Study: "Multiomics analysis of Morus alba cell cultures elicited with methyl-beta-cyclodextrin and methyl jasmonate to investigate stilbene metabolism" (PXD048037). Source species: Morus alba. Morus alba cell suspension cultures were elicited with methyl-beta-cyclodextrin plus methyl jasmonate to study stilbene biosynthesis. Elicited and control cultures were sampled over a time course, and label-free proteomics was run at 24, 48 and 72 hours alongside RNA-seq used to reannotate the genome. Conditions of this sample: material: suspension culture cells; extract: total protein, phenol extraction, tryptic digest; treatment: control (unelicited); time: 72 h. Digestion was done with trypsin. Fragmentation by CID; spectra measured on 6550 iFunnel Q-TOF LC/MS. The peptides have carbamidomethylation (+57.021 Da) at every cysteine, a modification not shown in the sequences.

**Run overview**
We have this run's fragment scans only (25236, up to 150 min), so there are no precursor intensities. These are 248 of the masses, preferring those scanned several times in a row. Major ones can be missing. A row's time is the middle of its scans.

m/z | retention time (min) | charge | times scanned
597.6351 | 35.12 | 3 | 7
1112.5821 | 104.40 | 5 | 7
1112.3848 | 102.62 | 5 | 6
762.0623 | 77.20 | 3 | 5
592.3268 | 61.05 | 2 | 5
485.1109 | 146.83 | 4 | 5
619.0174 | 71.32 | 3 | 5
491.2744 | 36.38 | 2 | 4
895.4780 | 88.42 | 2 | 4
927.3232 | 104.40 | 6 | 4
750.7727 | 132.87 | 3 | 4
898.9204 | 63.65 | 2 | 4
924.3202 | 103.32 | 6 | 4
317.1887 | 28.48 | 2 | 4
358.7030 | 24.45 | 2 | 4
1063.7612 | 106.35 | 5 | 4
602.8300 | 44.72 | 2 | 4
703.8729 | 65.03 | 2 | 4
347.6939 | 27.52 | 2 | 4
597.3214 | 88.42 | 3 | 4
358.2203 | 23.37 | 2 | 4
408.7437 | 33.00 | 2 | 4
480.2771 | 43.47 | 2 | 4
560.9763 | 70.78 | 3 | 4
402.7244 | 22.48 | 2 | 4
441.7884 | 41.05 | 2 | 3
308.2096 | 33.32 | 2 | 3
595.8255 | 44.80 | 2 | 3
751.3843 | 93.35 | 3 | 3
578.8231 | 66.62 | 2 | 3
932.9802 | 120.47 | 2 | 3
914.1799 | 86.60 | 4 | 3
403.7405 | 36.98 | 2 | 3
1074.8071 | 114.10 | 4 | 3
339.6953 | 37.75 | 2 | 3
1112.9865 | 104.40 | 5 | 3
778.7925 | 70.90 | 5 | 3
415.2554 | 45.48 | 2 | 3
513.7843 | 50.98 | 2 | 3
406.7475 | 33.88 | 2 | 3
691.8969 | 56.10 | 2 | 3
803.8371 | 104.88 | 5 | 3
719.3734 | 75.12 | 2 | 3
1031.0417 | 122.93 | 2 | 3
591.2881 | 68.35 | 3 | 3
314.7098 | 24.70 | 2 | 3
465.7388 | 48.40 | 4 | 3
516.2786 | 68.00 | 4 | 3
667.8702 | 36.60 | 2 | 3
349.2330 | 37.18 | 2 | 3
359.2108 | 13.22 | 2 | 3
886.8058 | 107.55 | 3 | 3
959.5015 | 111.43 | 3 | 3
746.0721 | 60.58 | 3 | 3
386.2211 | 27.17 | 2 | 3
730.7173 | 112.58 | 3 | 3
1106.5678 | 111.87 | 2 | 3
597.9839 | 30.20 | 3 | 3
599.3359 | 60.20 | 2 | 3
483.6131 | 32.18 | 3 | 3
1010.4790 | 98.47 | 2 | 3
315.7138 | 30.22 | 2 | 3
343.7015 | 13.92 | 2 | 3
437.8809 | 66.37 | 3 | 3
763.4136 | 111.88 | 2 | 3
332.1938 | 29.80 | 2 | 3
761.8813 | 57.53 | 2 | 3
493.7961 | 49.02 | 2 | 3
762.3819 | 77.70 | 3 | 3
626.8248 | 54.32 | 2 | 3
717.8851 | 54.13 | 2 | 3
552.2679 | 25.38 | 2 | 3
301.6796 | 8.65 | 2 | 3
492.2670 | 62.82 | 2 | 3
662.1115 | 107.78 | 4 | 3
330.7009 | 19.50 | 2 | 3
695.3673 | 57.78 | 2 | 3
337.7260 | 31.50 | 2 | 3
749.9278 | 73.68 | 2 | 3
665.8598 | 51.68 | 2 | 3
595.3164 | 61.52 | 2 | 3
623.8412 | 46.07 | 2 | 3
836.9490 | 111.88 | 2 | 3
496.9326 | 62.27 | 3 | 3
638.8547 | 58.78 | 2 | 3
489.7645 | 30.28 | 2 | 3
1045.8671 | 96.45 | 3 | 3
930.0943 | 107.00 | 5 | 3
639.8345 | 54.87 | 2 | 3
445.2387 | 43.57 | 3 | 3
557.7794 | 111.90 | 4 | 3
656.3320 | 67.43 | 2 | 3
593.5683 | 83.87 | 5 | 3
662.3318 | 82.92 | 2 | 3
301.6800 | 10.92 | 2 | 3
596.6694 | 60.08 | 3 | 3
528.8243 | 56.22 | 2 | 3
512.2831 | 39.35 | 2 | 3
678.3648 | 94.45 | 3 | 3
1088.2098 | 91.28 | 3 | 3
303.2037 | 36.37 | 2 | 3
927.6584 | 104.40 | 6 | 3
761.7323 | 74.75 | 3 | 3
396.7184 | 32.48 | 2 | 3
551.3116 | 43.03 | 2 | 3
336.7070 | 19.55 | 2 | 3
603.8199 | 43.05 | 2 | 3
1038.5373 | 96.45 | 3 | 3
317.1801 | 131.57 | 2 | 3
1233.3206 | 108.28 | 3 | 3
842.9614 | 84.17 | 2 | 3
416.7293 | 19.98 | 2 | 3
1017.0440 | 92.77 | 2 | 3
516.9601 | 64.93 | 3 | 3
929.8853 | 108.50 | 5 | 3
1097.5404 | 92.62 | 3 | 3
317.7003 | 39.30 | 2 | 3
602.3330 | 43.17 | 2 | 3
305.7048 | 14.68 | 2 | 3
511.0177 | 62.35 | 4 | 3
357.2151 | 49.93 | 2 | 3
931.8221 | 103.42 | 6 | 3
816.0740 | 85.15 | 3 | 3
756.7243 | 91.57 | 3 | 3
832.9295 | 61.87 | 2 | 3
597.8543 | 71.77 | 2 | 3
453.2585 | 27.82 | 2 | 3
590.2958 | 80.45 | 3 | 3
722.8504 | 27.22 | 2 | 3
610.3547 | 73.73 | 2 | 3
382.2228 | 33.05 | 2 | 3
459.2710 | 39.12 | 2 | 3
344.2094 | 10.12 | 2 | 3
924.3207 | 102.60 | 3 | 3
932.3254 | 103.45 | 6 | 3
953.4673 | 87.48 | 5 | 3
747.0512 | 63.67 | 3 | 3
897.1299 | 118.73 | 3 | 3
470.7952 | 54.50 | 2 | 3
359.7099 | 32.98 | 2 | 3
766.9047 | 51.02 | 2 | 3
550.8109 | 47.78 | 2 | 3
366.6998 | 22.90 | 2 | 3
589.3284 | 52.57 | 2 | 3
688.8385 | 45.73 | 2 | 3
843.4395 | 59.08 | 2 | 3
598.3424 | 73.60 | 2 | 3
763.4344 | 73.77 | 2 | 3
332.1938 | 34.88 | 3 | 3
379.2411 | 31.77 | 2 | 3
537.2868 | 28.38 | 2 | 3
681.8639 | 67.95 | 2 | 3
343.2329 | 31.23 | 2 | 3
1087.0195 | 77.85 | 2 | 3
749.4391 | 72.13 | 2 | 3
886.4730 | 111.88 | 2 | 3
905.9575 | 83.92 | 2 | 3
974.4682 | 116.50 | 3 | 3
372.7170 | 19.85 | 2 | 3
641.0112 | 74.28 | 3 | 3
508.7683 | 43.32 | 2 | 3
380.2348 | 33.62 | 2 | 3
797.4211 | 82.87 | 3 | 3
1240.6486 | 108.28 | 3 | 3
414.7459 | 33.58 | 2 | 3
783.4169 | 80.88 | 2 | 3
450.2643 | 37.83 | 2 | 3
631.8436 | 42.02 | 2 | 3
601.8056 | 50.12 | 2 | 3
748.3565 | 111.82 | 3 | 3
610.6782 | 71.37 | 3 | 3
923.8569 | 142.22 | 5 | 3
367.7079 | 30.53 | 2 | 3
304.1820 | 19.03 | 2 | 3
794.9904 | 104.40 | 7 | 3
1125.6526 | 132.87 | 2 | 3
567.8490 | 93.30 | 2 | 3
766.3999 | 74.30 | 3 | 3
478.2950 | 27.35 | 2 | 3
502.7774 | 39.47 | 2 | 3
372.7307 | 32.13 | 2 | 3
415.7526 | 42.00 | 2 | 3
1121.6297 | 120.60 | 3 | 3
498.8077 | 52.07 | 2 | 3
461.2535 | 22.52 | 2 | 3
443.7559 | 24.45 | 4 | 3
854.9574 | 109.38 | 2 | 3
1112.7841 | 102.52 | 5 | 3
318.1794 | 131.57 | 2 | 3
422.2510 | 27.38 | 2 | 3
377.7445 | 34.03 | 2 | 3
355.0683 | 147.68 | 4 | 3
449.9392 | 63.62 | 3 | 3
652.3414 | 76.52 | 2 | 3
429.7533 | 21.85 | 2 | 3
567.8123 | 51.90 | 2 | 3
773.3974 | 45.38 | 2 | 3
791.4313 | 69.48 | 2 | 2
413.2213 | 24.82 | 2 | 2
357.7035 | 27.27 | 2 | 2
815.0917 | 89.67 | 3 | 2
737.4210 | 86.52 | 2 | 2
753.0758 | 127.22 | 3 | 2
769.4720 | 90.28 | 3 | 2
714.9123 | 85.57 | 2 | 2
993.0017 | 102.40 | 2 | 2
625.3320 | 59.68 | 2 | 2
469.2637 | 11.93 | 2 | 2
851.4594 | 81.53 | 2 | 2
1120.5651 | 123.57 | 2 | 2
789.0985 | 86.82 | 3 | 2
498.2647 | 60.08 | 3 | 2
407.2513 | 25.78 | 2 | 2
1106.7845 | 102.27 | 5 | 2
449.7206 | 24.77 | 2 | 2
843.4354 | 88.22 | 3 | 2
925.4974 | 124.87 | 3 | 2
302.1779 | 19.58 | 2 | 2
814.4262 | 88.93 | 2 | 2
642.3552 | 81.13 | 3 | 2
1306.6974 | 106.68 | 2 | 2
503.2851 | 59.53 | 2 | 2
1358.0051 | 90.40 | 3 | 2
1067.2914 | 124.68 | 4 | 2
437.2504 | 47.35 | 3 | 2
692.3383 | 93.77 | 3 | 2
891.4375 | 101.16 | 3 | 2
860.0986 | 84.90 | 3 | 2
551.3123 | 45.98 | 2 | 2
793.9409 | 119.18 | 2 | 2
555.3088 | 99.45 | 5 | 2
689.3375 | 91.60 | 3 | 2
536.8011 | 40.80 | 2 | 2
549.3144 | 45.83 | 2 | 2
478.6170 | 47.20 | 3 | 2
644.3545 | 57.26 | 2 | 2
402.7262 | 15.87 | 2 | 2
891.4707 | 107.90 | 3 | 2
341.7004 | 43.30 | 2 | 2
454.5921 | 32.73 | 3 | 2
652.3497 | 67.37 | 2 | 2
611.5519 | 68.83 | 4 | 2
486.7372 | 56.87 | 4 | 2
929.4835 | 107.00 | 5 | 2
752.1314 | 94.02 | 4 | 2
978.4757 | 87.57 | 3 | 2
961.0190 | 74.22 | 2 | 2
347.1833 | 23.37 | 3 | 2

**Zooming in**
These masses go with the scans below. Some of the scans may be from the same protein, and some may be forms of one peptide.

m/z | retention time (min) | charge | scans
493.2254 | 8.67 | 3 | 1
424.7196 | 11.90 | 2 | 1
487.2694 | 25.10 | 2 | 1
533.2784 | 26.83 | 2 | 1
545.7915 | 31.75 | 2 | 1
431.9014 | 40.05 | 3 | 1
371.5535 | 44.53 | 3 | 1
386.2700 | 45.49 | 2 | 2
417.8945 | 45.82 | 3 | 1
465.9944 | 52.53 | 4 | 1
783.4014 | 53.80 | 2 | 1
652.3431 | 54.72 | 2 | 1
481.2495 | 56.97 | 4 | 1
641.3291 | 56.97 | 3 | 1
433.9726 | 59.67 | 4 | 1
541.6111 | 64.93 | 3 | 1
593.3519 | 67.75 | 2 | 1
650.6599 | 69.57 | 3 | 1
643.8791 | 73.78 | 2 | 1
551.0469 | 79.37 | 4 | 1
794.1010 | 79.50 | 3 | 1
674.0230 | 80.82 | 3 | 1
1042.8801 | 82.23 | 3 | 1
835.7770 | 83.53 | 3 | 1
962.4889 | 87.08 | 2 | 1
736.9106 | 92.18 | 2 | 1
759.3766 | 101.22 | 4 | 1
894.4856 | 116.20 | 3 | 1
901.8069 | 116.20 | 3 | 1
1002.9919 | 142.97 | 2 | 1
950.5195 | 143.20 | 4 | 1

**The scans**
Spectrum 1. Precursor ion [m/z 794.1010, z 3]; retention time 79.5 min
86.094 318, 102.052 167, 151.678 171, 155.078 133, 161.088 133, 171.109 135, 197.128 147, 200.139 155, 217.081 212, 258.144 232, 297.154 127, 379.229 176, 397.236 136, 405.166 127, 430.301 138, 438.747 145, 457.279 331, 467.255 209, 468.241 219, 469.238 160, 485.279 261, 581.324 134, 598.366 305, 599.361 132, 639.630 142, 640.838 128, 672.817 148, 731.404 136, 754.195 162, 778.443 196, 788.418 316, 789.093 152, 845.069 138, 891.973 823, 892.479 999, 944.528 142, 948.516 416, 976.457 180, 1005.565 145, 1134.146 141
Explained peaks:
- 430.301: y4
- 891.973: y17^2
- 948.516: y18^2
- 258.144: b3
- 485.279: b5
- 598.366: b6
- 467.255: b5-H2O
- 468.241: b5-NH3
- 581.324: b6-NH3
- 457.279: a5
- 788.418: parent-NH3^3
- 86.094: immonium L/I
- 892.479: y17^2+i
Possible sequences:
* LGSNILPVTVDAHGNIAYDAIVK, probability 0.60

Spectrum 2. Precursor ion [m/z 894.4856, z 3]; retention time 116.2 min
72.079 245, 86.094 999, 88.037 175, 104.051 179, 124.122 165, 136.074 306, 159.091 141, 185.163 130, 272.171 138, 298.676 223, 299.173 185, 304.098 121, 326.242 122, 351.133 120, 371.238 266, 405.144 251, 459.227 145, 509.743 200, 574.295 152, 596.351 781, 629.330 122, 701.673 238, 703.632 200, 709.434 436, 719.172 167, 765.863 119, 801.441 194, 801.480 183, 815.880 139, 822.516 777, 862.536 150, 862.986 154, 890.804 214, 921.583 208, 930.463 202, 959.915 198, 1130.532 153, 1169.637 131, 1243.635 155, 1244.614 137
Explained peaks:
- 272.171: y2
- 371.238: y3
- 596.351: y6
- 298.676: y6^2
- 709.434: y7
- 822.516: y8
- 921.583: y9
- 574.295: b6
- 1130.532: b11
- 1243.635: b12
- 326.242: int(LVI)
- 405.144: int(TGMD)
- 459.227: int(MDLV)
- 72.079: immonium V
- 86.094: immonium L/I
- 104.051: immonium M
Possible sequences:
* GFLGQAQLEDALTGMDLVIIPAGVPR, probability 0.90

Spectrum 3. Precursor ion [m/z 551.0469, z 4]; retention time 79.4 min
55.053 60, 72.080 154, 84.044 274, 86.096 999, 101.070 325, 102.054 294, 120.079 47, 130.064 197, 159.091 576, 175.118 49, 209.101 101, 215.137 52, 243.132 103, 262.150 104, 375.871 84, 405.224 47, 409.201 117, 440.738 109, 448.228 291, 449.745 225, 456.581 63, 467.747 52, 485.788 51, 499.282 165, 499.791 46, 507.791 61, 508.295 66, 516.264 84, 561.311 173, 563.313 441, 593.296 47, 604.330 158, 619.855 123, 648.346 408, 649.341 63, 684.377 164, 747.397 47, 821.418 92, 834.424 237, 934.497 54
Explained peaks:
- 175.118: y1
- 448.228: y3
- 561.311: y4
- 648.346: y5
- 834.424: y6
- 209.101: b2
- 516.264: b5
- 449.745: b9^2
- 499.282: b10^2
- 563.313: b11^2
- 375.871: b11^3
- 619.855: b12^2
- 684.377: b13^2
- 456.581: b13^3
- 409.201: y6-NH3^2
- 405.224: b8-H2O^2
- 440.738: b9-H2O^2
- 215.137: int(IT)
- 243.132: int(LE)
- 72.080: immonium V
- 84.044: immonium E-H2O
- 86.096: immonium L/I
- 101.070: immonium Q
- 102.054: immonium E
- 159.091: immonium W
Possible sequences:
* AHAVHPITAVQLEWSLW[+15.9949]AR, probability 0.65

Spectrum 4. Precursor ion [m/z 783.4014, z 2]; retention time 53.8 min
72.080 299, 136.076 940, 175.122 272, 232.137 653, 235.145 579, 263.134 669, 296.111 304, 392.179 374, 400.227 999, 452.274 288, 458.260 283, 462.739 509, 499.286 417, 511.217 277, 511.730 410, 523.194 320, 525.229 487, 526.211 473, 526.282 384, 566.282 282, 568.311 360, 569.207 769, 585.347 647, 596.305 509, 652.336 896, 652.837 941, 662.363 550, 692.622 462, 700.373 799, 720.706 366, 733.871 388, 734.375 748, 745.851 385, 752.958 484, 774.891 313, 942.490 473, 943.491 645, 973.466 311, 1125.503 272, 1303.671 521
Explained peaks:
- 175.122: y1
- 232.137: y2
- 400.227: y4
- 585.347: y6
- 700.373: y7
- 942.490: y9
- 1303.671: y12
- 652.336: y12^2
- 733.871: y13^2
- 263.134: b2
- 525.229: b4
- 568.311: y6-NH3
- 235.145: a2
- 774.891: parent-NH3^2
- 72.080: immonium V
- 136.076: immonium Y
- 652.837: y12^2+i
Possible sequences:
* VYFDVEIDGKPAGR, probability 0.99

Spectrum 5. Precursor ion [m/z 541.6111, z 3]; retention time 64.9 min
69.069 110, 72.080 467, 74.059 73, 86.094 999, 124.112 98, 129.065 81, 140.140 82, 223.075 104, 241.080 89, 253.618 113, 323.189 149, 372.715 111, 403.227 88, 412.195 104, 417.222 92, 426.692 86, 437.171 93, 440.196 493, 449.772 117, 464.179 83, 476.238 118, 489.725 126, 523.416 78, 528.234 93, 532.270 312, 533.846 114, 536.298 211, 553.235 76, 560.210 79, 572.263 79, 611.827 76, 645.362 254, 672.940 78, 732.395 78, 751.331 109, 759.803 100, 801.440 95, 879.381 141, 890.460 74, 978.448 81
Explained peaks: -
Possible sequences: no reliable match

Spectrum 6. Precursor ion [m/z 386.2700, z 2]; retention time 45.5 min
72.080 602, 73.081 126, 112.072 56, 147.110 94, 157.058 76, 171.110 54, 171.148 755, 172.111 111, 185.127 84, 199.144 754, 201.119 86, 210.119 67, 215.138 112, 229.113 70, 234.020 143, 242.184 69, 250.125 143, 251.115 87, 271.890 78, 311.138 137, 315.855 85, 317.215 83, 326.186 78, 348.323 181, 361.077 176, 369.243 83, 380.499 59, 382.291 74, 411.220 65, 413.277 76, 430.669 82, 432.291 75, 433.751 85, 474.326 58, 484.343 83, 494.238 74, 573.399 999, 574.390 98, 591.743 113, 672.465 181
Explained peaks:
- 147.110: y1
- 474.326: y4
- 573.399: y5
- 672.465: y6
- 199.144: b2
- 242.184: y2-H2O
- 171.148: a2
- 215.138: int(TL)
- 413.277: int(VVTL)
- 72.080: immonium V
Possible sequences:
* VVVTLIK, probability 0.95

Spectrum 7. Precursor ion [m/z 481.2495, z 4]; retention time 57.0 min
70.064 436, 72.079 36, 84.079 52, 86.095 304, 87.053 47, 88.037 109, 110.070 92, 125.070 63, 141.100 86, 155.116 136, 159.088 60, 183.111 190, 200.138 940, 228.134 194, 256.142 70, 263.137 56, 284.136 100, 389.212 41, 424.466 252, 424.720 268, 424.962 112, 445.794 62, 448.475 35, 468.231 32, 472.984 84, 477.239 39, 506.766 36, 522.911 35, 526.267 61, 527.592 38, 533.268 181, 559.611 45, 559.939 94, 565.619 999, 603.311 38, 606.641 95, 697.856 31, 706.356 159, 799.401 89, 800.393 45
Explained peaks:
- 389.212: y3
- 526.267: y4
- 706.356: y11^2
- 799.401: y12^2
- 533.268: y12^3
- 565.619: y13^3
- 424.466: y13^4
- 603.311: y14^3
- 228.134: b2
- 697.856: y11-NH3^2
- 200.138: a2
- 256.142: int(PW-CO)
- 284.136: int(PW)
- 70.064: immonium P
- 86.095: immonium L/I
- 110.070: immonium H
- 424.720: y13^4+i
Possible sequences:
* NLPWFRPENLEHNQK, probability 0.90

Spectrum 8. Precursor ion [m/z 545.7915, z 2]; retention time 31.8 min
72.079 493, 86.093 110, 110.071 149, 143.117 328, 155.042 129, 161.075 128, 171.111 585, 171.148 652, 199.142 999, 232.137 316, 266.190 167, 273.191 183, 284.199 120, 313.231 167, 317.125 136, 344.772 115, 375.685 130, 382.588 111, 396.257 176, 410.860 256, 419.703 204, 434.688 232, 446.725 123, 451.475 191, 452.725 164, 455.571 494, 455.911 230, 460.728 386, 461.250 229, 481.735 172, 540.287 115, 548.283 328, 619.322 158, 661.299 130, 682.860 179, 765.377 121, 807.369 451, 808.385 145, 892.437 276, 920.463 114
Explained peaks:
- 232.137: y2
- 461.250: y5
- 548.283: y6
- 619.322: y7
- 375.685: y8^2
- 807.369: y9
- 920.463: y10
- 460.728: y10^2
- 171.111: b2
- 284.199: b3
- 266.190: b3-H2O
- 143.117: a2
- 72.079: immonium V
Possible sequences:
* VALGMASTGAGR, probability 0.99

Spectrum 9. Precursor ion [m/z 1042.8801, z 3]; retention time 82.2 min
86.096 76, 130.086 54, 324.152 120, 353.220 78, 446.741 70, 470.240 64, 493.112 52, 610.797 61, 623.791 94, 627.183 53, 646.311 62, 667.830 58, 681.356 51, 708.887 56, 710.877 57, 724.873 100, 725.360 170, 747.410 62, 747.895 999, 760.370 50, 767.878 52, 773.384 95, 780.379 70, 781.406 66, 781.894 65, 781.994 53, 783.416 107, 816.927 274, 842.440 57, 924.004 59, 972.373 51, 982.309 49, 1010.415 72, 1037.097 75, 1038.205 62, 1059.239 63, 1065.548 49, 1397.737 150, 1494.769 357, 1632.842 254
Explained peaks:
- 1397.737: y12
- 1494.769: y13
- 747.895: y13^2
- 783.416: y14^2
- 924.004: y17^2
- 681.356: b7
- 724.873: b14^2
- 781.406: b15^2
- 1632.842: b16
- 816.927: b16^2
- 130.086: y1-NH3
- 353.220: int(PALA)
- 86.096: immonium L/I
Possible sequences:
* LAGDPNLHFVESPALAPPEVQIDLAEQQK, probability 0.60

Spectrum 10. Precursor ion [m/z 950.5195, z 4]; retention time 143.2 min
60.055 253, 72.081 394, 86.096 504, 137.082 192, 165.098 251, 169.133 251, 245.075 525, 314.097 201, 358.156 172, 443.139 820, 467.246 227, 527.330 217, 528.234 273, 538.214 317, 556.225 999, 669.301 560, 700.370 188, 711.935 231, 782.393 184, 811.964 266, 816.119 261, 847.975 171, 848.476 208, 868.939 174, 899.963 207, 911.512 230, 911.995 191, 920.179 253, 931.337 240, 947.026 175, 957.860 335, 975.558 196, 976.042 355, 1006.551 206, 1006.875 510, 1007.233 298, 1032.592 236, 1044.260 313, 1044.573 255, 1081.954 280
Explained peaks:
- 527.330: y5
- 811.964: y16^2
- 911.512: y19^2
- 947.026: y20^2
- 1006.551: y30^3
- 1044.260: y31^3
- 1081.954: y32^3
- 314.097: b3
- 443.139: b4
- 556.225: b5
- 669.301: b6
- 782.393: b7
- 868.939: b15^2
- 538.214: b5-H2O
- 245.075: int(DE)
- 72.081: immonium V
- 86.096: immonium L/I
Possible sequences:
* [-17.0265]-QSDEIILFIDEVHTLIGAGAAEGAIDAANILKPALAR, probability 0.90

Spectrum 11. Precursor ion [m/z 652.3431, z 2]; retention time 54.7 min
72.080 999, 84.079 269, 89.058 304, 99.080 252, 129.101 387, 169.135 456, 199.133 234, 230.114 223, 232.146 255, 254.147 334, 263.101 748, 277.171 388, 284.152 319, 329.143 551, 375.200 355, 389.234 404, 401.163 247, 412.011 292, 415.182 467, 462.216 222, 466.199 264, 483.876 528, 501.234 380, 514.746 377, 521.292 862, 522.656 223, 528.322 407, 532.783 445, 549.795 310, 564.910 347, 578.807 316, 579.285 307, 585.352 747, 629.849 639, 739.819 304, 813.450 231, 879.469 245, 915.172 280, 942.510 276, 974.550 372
Explained peaks:
- 232.146: y2
- 528.322: y5
- 585.352: y6
- 942.510: y9
- 521.292: y10^2
- 578.807: y11^2
- 263.101: b2
- 72.080: immonium V
Possible sequences:
* FDVEIDGKPAGR, probability 0.90

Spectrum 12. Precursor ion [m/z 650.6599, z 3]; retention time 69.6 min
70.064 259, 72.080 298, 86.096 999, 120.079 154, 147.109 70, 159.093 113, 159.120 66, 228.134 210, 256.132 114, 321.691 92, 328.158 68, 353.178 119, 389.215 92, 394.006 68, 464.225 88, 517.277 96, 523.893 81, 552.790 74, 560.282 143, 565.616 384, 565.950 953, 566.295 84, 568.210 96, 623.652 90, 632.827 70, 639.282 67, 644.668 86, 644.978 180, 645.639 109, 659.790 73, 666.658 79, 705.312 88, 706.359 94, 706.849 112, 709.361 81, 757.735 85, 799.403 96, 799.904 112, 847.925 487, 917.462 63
Explained peaks:
- 389.215: y3
- 328.158: y5^2
- 632.827: y10^2
- 706.359: y11^2
- 799.403: y12^2
- 847.925: y13^2
- 565.616: y13^3
- 256.132: b2
- 353.178: b3
- 228.134: a2
- 644.978: parent-NH3^3
- 70.064: immonium P
- 86.096: immonium L/I
- 120.079: immonium F
- 159.093: immonium W
- 799.904: y12^2+i
Possible sequences:
* [+27.9949]-NLPWFRPENLEHNQK, probability 0.35

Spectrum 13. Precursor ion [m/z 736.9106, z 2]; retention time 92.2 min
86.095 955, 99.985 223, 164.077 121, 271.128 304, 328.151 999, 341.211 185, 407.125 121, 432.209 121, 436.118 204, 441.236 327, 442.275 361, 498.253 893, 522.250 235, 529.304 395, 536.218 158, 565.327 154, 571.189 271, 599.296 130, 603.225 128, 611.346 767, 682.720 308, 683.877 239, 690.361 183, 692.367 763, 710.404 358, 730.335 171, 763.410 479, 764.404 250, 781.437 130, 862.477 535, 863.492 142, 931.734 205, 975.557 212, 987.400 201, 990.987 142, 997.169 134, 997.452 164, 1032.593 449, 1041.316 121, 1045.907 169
Explained peaks:
- 442.275: y4
- 529.304: y5
- 692.367: y6
- 763.410: y7
- 862.477: y8
- 975.557: y9
- 1032.593: y10
- 271.128: b2
- 328.151: b3
- 441.236: b4
- 498.253: b5
- 611.346: b6
- 710.404: b7
- 781.437: b8
- 86.095: immonium L/I
Possible sequences:
* [+27.9949]-ELGIGIVAYSPLGR, probability 0.90

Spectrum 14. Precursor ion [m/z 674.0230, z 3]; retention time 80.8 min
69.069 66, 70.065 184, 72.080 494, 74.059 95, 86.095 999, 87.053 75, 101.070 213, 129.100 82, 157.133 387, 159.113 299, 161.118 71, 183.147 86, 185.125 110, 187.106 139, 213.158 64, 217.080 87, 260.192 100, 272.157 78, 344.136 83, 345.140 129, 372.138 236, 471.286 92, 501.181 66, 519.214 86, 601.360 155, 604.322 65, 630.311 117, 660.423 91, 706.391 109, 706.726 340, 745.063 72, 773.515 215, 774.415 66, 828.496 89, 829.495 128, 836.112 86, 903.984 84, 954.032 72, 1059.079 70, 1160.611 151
Explained peaks:
- 74.059: y1^2
- 260.192: y2
- 660.423: y6
- 773.515: y7
- 217.080: b2
- 345.140: b3
- 630.311: b6
- 129.100: y1-H2O
- 72.080: immonium V
- 86.095: immonium L/I
- 87.053: immonium N
- 101.070: immonium Q
Possible sequences:
* TDQITASMENGVLTVTVLK, probability 0.90

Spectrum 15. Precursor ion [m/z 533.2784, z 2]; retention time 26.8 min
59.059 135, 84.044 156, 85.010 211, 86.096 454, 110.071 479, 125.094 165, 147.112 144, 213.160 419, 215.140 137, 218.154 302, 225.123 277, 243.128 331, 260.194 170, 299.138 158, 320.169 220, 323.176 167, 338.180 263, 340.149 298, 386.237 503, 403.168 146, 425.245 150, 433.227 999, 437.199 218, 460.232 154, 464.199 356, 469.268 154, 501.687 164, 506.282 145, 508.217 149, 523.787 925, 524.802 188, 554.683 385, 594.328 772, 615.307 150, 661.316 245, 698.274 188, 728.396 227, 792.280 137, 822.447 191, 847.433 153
Explained peaks: -
Possible sequences: unassigned

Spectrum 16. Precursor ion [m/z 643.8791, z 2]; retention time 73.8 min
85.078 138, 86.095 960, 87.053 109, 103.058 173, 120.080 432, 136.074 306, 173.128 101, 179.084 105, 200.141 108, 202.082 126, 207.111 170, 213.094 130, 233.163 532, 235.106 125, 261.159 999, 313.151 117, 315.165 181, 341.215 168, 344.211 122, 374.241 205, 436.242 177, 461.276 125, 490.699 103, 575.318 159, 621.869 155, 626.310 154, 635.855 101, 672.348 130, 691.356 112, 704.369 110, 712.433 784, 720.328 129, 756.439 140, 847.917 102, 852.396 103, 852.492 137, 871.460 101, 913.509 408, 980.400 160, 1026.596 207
Explained peaks:
- 712.433: y6
- 913.509: y8
- 1026.596: y9
- 261.159: b2
- 374.241: b3
- 461.276: b4
- 575.318: b5
- 233.163: a2
- 202.082: int(SN)
- 315.165: int(ISN)
- 86.095: immonium L/I
- 120.080: immonium F
Possible sequences:
* LFISNPDLVLR, probability 0.85

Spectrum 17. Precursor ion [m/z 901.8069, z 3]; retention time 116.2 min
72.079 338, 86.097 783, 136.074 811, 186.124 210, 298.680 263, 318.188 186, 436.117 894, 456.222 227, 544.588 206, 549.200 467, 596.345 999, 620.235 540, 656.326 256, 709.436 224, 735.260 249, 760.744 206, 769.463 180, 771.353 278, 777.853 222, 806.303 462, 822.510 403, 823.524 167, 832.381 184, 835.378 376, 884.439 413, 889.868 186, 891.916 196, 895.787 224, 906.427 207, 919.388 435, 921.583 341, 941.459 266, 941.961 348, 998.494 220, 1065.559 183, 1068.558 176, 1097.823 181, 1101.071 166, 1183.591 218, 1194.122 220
Explained peaks:
- 186.124: y3^2
- 596.345: y6
- 298.680: y6^2
- 709.436: y7
- 822.510: y8
- 921.583: y9
- 1065.559: y20^2
- 1101.071: y21^2
- 895.787: parent-H2O^3
- 72.079: immonium V
- 86.097: immonium L/I
Possible sequences:
* GFLGQAQLEDALTGMDLVIIPAGVPR with a sodium ion in place of a proton (+21.982 Da); the site is not settled, probability 0.40

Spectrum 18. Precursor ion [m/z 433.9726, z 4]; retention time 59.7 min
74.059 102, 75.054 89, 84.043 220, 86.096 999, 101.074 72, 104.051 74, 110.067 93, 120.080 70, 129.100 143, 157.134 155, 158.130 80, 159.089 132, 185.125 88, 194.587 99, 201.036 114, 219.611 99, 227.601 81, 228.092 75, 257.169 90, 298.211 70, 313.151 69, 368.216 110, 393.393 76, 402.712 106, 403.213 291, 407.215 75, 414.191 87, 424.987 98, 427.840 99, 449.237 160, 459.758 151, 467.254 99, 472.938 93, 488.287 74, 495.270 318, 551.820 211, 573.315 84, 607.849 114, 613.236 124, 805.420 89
Explained peaks:
- 449.237: y3
- 805.420: y6
- 403.213: y6^2
- 459.758: y7^2
- 495.270: y8^2
- 551.820: y9^2
- 368.216: y9^3
- 613.236: b6-H2O
- 298.211: int(LAL)
- 313.151: int(PSQ)
- 74.059: immonium T
- 86.096: immonium L/I
- 159.089: immonium W
Possible sequences:
* GCTPSQLALAWVHHR, probability 0.90

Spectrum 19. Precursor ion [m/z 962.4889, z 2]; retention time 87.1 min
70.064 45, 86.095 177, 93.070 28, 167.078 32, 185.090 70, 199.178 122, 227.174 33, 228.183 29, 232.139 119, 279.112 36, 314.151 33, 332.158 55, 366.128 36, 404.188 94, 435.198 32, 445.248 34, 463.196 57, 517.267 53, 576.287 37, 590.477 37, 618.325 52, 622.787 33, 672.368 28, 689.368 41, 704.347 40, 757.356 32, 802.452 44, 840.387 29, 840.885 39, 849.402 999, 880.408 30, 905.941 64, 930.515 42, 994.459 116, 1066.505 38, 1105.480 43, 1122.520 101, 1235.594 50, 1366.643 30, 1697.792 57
Explained peaks:
- 232.139: y2
- 404.188: y4
- 517.267: y5
- 618.325: y6
- 880.408: y8
- 994.459: y10
- 1122.520: y11
- 1235.594: y12
- 1366.643: y13
- 757.356: y14^2
- 1697.792: y16
- 849.402: y16^2
- 905.941: y17^2
- 227.174: b2
- 689.368: b6
- 802.452: b7
- 930.515: b8
- 1105.480: y11-NH3
- 840.387: y16-H2O^2
- 840.885: y16-NH3^2
- 199.178: a2
- 185.090: int(PS)
- 314.151: int(PSF-H2O)
- 332.158: int(PSF)
- 576.287: int(PSFML)
- 704.347: int(PSFMLQ)
- 70.064: immonium P
- 86.095: immonium L/I
Possible sequences:
* IIPSFMLQGGDFTLGDGR, probability 0.99

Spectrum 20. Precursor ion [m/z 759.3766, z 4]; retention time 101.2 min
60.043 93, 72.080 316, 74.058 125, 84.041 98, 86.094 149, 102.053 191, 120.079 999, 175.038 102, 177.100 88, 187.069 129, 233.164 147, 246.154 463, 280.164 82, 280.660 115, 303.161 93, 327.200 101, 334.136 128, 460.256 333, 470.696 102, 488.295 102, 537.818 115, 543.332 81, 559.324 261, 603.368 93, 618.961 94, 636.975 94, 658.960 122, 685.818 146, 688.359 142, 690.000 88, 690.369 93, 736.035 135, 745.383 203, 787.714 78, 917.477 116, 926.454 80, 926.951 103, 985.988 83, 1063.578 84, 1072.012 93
Explained peaks:
- 246.154: y2
- 460.256: y4
- 559.324: y5
- 280.164: y5^2
- 688.359: y6
- 745.383: y7
- 787.714: y22^3
- 926.454: b18^2
- 1072.012: b21^2
- 233.164: a2
- 187.069: int(DA)
- 327.200: int(VGGL)
- 60.043: immonium S
- 72.080: immonium V
- 86.094: immonium L/I
- 120.079: immonium F
- 926.951: b18^2+i
Possible sequences:
* LFVGGLSFGTDDQSLKDAFSGFGEVVDAR, probability 0.90

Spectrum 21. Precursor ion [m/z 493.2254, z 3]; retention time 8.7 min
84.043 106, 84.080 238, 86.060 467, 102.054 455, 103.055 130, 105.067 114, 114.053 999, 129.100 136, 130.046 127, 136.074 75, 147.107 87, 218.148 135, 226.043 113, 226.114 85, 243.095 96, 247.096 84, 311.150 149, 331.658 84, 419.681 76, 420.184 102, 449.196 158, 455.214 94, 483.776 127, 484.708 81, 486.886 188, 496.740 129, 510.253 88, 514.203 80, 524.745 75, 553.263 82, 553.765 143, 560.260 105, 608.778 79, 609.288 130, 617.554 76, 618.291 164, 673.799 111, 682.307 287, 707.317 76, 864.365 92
Explained peaks: -
Possible sequences: not identified

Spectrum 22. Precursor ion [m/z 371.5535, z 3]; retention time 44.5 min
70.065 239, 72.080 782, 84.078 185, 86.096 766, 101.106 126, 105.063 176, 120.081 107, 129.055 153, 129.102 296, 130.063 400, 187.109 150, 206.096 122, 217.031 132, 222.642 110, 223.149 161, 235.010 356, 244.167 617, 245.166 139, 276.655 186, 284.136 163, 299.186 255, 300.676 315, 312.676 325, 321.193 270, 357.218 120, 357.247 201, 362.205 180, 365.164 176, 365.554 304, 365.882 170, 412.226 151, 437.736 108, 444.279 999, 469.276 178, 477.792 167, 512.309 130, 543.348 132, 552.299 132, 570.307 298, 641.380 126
Explained peaks:
- 444.279: y4
- 222.642: y4^2
- 543.348: y5
- 570.307: b5
- 129.102: y1-H2O
- 552.299: b5-H2O
- 365.554: parent-H2O^3
- 365.882: parent-NH3^3
- 70.065: immonium P
- 72.080: immonium V
- 86.096: immonium L/I
Possible sequences:
* LERNGVIPSK, probability 0.60

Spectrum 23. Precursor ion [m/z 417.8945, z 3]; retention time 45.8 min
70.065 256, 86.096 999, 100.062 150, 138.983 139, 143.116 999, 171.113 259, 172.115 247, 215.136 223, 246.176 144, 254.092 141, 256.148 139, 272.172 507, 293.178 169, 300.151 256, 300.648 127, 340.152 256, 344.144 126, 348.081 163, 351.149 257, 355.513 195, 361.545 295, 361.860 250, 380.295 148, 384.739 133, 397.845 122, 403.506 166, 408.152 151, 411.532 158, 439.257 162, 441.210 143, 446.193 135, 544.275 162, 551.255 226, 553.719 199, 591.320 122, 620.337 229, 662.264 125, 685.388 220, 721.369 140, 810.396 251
Explained peaks: -
Possible sequences: unassigned

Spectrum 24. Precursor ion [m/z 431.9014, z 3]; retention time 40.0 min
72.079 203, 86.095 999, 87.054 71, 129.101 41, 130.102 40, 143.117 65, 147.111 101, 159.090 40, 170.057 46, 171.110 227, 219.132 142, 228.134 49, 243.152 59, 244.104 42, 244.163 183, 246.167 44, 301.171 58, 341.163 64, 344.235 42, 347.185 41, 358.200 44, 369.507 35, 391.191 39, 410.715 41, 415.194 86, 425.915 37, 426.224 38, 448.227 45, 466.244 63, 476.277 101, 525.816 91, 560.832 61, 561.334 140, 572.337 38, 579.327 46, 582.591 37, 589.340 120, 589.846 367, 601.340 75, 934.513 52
Explained peaks:
- 391.191: y3
- 601.340: y5
- 301.171: y5^2
- 466.244: b5
- 579.327: b6
- 347.185: b7^2
- 448.227: b5-H2O
- 426.224: parent-NH3^3
- 72.079: immonium V
- 86.095: immonium L/I
Possible sequences:
* AHAVSINPLDTR, probability 0.90

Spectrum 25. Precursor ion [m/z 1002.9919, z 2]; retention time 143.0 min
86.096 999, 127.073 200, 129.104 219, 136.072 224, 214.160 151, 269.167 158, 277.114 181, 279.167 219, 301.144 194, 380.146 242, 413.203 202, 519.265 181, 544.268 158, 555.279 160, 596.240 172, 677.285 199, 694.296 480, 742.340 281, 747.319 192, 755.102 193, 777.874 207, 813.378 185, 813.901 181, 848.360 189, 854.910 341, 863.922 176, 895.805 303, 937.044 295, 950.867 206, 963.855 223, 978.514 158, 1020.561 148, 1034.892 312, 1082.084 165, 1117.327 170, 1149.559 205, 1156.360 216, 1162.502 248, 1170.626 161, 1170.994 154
Explained peaks:
- 279.167: y2
- 380.146: b3
- 694.296: b6
- 677.285: b6-NH3
- 747.319: b7-H2O
- 86.096: immonium L/I
Possible sequences:
* SEYSQVATEVFELAATLF, probability 0.60

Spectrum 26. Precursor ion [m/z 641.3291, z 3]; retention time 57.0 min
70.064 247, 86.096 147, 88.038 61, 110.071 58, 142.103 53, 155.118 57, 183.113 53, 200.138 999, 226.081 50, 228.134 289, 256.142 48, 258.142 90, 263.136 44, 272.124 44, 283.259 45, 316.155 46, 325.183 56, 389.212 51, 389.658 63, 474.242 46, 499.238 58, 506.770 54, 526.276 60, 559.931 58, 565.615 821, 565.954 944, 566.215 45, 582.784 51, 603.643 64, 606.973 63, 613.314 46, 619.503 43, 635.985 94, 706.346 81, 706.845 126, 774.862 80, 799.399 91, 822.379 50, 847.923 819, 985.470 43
Same neutral mass as scan 7, in a different charge state and at about the same time. Recurring here: scan 7's b2, y3, y4, y11^2, y12^2 and y13^3.
Explained peaks:
- 389.212: y3
- 526.276: y4
- 706.346: y11^2
- 799.399: y12^2
- 847.923: y13^2
- 565.615: y13^3
- 228.134: b2
- 325.183: b3
- 258.142: y2-NH3
- 200.138: a2
- 70.064: immonium P
- 86.096: immonium L/I
- 110.071: immonium H
- 565.954: y13^3+i
- 706.845: y11^2+i
Possible sequences:
* NLPWFRPENLEHNQK, probability 0.90

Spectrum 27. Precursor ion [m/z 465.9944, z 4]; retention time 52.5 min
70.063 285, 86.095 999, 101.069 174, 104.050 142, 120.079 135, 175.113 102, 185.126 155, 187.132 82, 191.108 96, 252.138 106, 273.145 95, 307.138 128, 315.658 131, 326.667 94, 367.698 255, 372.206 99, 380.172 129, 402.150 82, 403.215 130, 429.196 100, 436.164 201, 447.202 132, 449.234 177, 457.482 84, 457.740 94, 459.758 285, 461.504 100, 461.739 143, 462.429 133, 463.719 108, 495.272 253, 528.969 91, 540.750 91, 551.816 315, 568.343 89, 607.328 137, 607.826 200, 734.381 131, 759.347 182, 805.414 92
Relative to scan 18, this peptide measures about 128.09 Da heavier. Shared peaks include that scan's y3, y6, y6^2, y7^2, y8^2 and y9^2.
Explained peaks:
- 449.234: y3
- 734.381: y5
- 367.698: y5^2
- 805.414: y6
- 403.215: y6^2
- 459.758: y7^2
- 495.272: y8^2
- 551.816: y9^2
- 447.202: b4
- 759.347: b7
- 380.172: b7^2
- 607.328: y10-NH3^2
- 429.196: b4-H2O
- 307.138: b6-H2O^2
- 463.719: b9-NH3^2
- 461.739: parent-NH3^4
- 70.063: immonium P
- 86.095: immonium L/I
- 101.069: immonium Q
- 607.826: y10-NH3^2+i
Possible sequences:
* KGCTPSQLALAWVHHR, probability 0.90

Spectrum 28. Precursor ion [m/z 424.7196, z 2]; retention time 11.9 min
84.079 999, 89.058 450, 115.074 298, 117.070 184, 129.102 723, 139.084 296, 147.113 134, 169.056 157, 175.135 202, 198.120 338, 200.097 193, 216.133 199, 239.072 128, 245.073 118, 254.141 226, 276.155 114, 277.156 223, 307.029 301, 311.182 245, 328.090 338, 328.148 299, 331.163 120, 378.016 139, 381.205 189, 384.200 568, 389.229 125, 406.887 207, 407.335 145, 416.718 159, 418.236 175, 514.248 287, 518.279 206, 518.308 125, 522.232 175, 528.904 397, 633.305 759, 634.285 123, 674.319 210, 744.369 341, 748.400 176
Explained peaks:
- 147.113: y1
- 633.305: y5
- 216.133: b2
- 129.102: y1-H2O
- 277.156: y2-NH3
- 198.120: b2-H2O
Possible sequences:
* KSSDHFK, probability 0.75

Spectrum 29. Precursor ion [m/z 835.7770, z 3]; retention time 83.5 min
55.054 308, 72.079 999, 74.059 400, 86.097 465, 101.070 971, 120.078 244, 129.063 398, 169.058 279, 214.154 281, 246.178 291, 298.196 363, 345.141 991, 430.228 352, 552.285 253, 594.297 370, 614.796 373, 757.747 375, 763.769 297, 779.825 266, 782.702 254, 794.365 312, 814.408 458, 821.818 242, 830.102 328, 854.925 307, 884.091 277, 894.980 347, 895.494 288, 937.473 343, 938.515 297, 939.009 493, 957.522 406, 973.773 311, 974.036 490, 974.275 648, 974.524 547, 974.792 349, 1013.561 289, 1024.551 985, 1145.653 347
Explained peaks:
- 74.059: y1^2
- 246.178: y2
- 894.980: y16^2
- 938.515: y17^2
- 974.036: y18^2
- 1024.551: y19^2
- 345.141: b3
- 830.102: parent-NH3^3
- 72.079: immonium V
- 86.097: immonium L/I
- 101.070: immonium Q
- 939.009: y17^2+i
Possible sequences:
* TDQITASMENGVLTVTVLKEEVK, probability 0.90

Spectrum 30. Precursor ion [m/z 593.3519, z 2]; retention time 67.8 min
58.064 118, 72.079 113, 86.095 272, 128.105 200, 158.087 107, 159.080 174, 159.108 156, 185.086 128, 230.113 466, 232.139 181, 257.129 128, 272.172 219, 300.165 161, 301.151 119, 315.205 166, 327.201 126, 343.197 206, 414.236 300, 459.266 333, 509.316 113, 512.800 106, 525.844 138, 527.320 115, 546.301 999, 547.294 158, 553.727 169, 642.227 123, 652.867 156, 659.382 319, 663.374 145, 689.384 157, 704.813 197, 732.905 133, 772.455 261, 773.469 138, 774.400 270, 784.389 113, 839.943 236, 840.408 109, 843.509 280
Explained peaks:
- 232.139: y2
- 459.266: y4
- 546.301: y5
- 659.382: y6
- 772.455: y7
- 843.509: y8
- 230.113: b3
- 343.197: b4
- 414.236: b5
- 527.320: b6
- 509.316: b6-H2O
- 315.205: a4
- 327.201: int(AALA)
- 86.095: immonium L/I
Possible sequences:
* SAALAILSLNGR, probability 0.99

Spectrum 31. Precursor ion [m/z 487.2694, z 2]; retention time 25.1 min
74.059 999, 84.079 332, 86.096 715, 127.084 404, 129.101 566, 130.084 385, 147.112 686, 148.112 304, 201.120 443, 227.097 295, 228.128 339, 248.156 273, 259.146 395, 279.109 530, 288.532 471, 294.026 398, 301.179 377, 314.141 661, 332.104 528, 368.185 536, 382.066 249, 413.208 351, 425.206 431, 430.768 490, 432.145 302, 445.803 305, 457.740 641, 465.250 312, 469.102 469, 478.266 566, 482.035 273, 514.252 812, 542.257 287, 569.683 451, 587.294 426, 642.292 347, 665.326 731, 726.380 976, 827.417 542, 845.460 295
Explained peaks: -
Possible sequences: none found

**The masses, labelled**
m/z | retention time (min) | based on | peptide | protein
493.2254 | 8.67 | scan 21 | not assigned | -
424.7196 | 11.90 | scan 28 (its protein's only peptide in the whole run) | KSSDHFK (uncertain) | Uncharacterized protein (W9S6L3), if the peptide is right (rests on one peptide)
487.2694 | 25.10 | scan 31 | not assigned | -
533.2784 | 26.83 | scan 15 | not assigned | -
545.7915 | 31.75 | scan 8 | VALGMASTGAGR | SNW domain-containing protein 1 (W9QZ49)
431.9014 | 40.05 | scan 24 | AHAVSINPLDTR | Reticulon-4-interacting protein 1 (W9RFJ4)
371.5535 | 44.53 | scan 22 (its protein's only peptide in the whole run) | LERNGVIPSK (uncertain) | Subtilisin-like protease (W9R162), if the peptide is right (rests on one peptide)
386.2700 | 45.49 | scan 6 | VVVTLIK | Calcyclin-binding protein (W9S6M3)
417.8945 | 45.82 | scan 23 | not assigned | -
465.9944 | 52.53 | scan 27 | KGCTPSQLALAWVHHR | NADP-dependent oxidoreductase domain-containing protein (W9QJ44)
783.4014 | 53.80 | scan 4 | VYFDVEIDGKPAGR | Peptidyl-prolyl cis-trans isomerase (W9RP45)
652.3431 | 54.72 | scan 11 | FDVEIDGKPAGR | Peptidyl-prolyl cis-trans isomerase (W9RP45)
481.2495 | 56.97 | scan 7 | NLPWFRPENLEHNQK | NADP-dependent oxidoreductase domain-containing protein (W9QJ44)
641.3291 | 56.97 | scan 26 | NLPWFRPENLEHNQK | NADP-dependent oxidoreductase domain-containing protein (W9QJ44)
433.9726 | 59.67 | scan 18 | GCTPSQLALAWVHHR | NADP-dependent oxidoreductase domain-containing protein (W9QJ44)
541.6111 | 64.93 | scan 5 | not assigned | -
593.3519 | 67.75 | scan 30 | SAALAILSLNGR | Nucleolysin TIAR (W9S9K5)
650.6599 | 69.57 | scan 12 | [+27.9949]-NLPWFRPENLEHNQK (only a guess) | NADP-dependent oxidoreductase domain-containing protein (W9QJ44), if the peptide is right
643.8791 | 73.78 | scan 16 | LFISNPDLVLR | 12-oxophytodienoate reductase 3 (W9R693)
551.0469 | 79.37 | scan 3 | AHAVHPITAVQLEWSLW[+15.9949]AR (uncertain) | NADP-dependent oxidoreductase domain-containing protein (W9QJ44), if the peptide is right
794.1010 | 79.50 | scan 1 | LGSNILPVTVDAHGNIAYDAIVK (uncertain) | SNW domain-containing protein 1 (W9QZ49), if the peptide is right
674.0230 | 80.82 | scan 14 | TDQITASMENGVLTVTVLK | SHSP domain-containing protein (W9QZV2)
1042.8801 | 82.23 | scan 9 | LAGDPNLHFVESPALAPPEVQIDLAEQQK (uncertain) | a variant or close relative of GTP-binding nuclear protein (W9RXL6), if the peptide is right
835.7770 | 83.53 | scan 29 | TDQITASMENGVLTVTVLKEEVK | SHSP domain-containing protein (W9QZV2)
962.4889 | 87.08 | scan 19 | IIPSFMLQGGDFTLGDGR | Peptidyl-prolyl cis-trans isomerase (W9RP45)
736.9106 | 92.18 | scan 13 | [+27.9949]-ELGIGIVAYSPLGR | NADP-dependent oxidoreductase domain-containing protein (W9QJ44)
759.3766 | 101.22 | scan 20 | LFVGGLSFGTDDQSLKDAFSGFGEVVDAR | Glycine-rich RNA-binding protein 2 (W9R7J8)
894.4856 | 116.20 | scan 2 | GFLGQAQLEDALTGMDLVIIPAGVPR | Malate dehydrogenase (W9RYI8)
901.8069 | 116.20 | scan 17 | GFLGQAQLEDALTGMDLVIIPAGVPR and a sodium ion in place of a proton (+21.982 Da), position not fixed by the fragments (only a guess) | Malate dehydrogenase (W9RYI8), if the peptide is right
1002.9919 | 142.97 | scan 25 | SEYSQVATEVFELAATLF (uncertain) | H/ACA ribonucleoprotein complex subunit 2 (W9R918), if the peptide is right
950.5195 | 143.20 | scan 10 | [-17.0265]-QSDEIILFIDEVHTLIGAGAAEGAIDAANILKPALAR | Chaperone protein ClpC (W9R8X7)

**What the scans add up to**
- Scans 4, 11 and 19: 3 peptides of Peptidyl-prolyl cis-trans isomerase (L484_022005, W9RP45, Morus notabilis). These scans cover residues 37-50 and 94-111 of its 204 residues.
- Scans 7, 13, 18, 26 and 27: 4 peptides of NADP-dependent oxidoreductase domain-containing protein (L484_022319, W9QJ44, Morus notabilis). These scans cover residues 201-214, 235-249 and 261-276 of its 344 residues. Scans 3 and 12 may belong here too.
- Scans 14 and 29: 2 peptides of SHSP domain-containing protein (L484_006032, W9QZV2, Morus notabilis). These scans cover residues 115-137 of its 148 residues.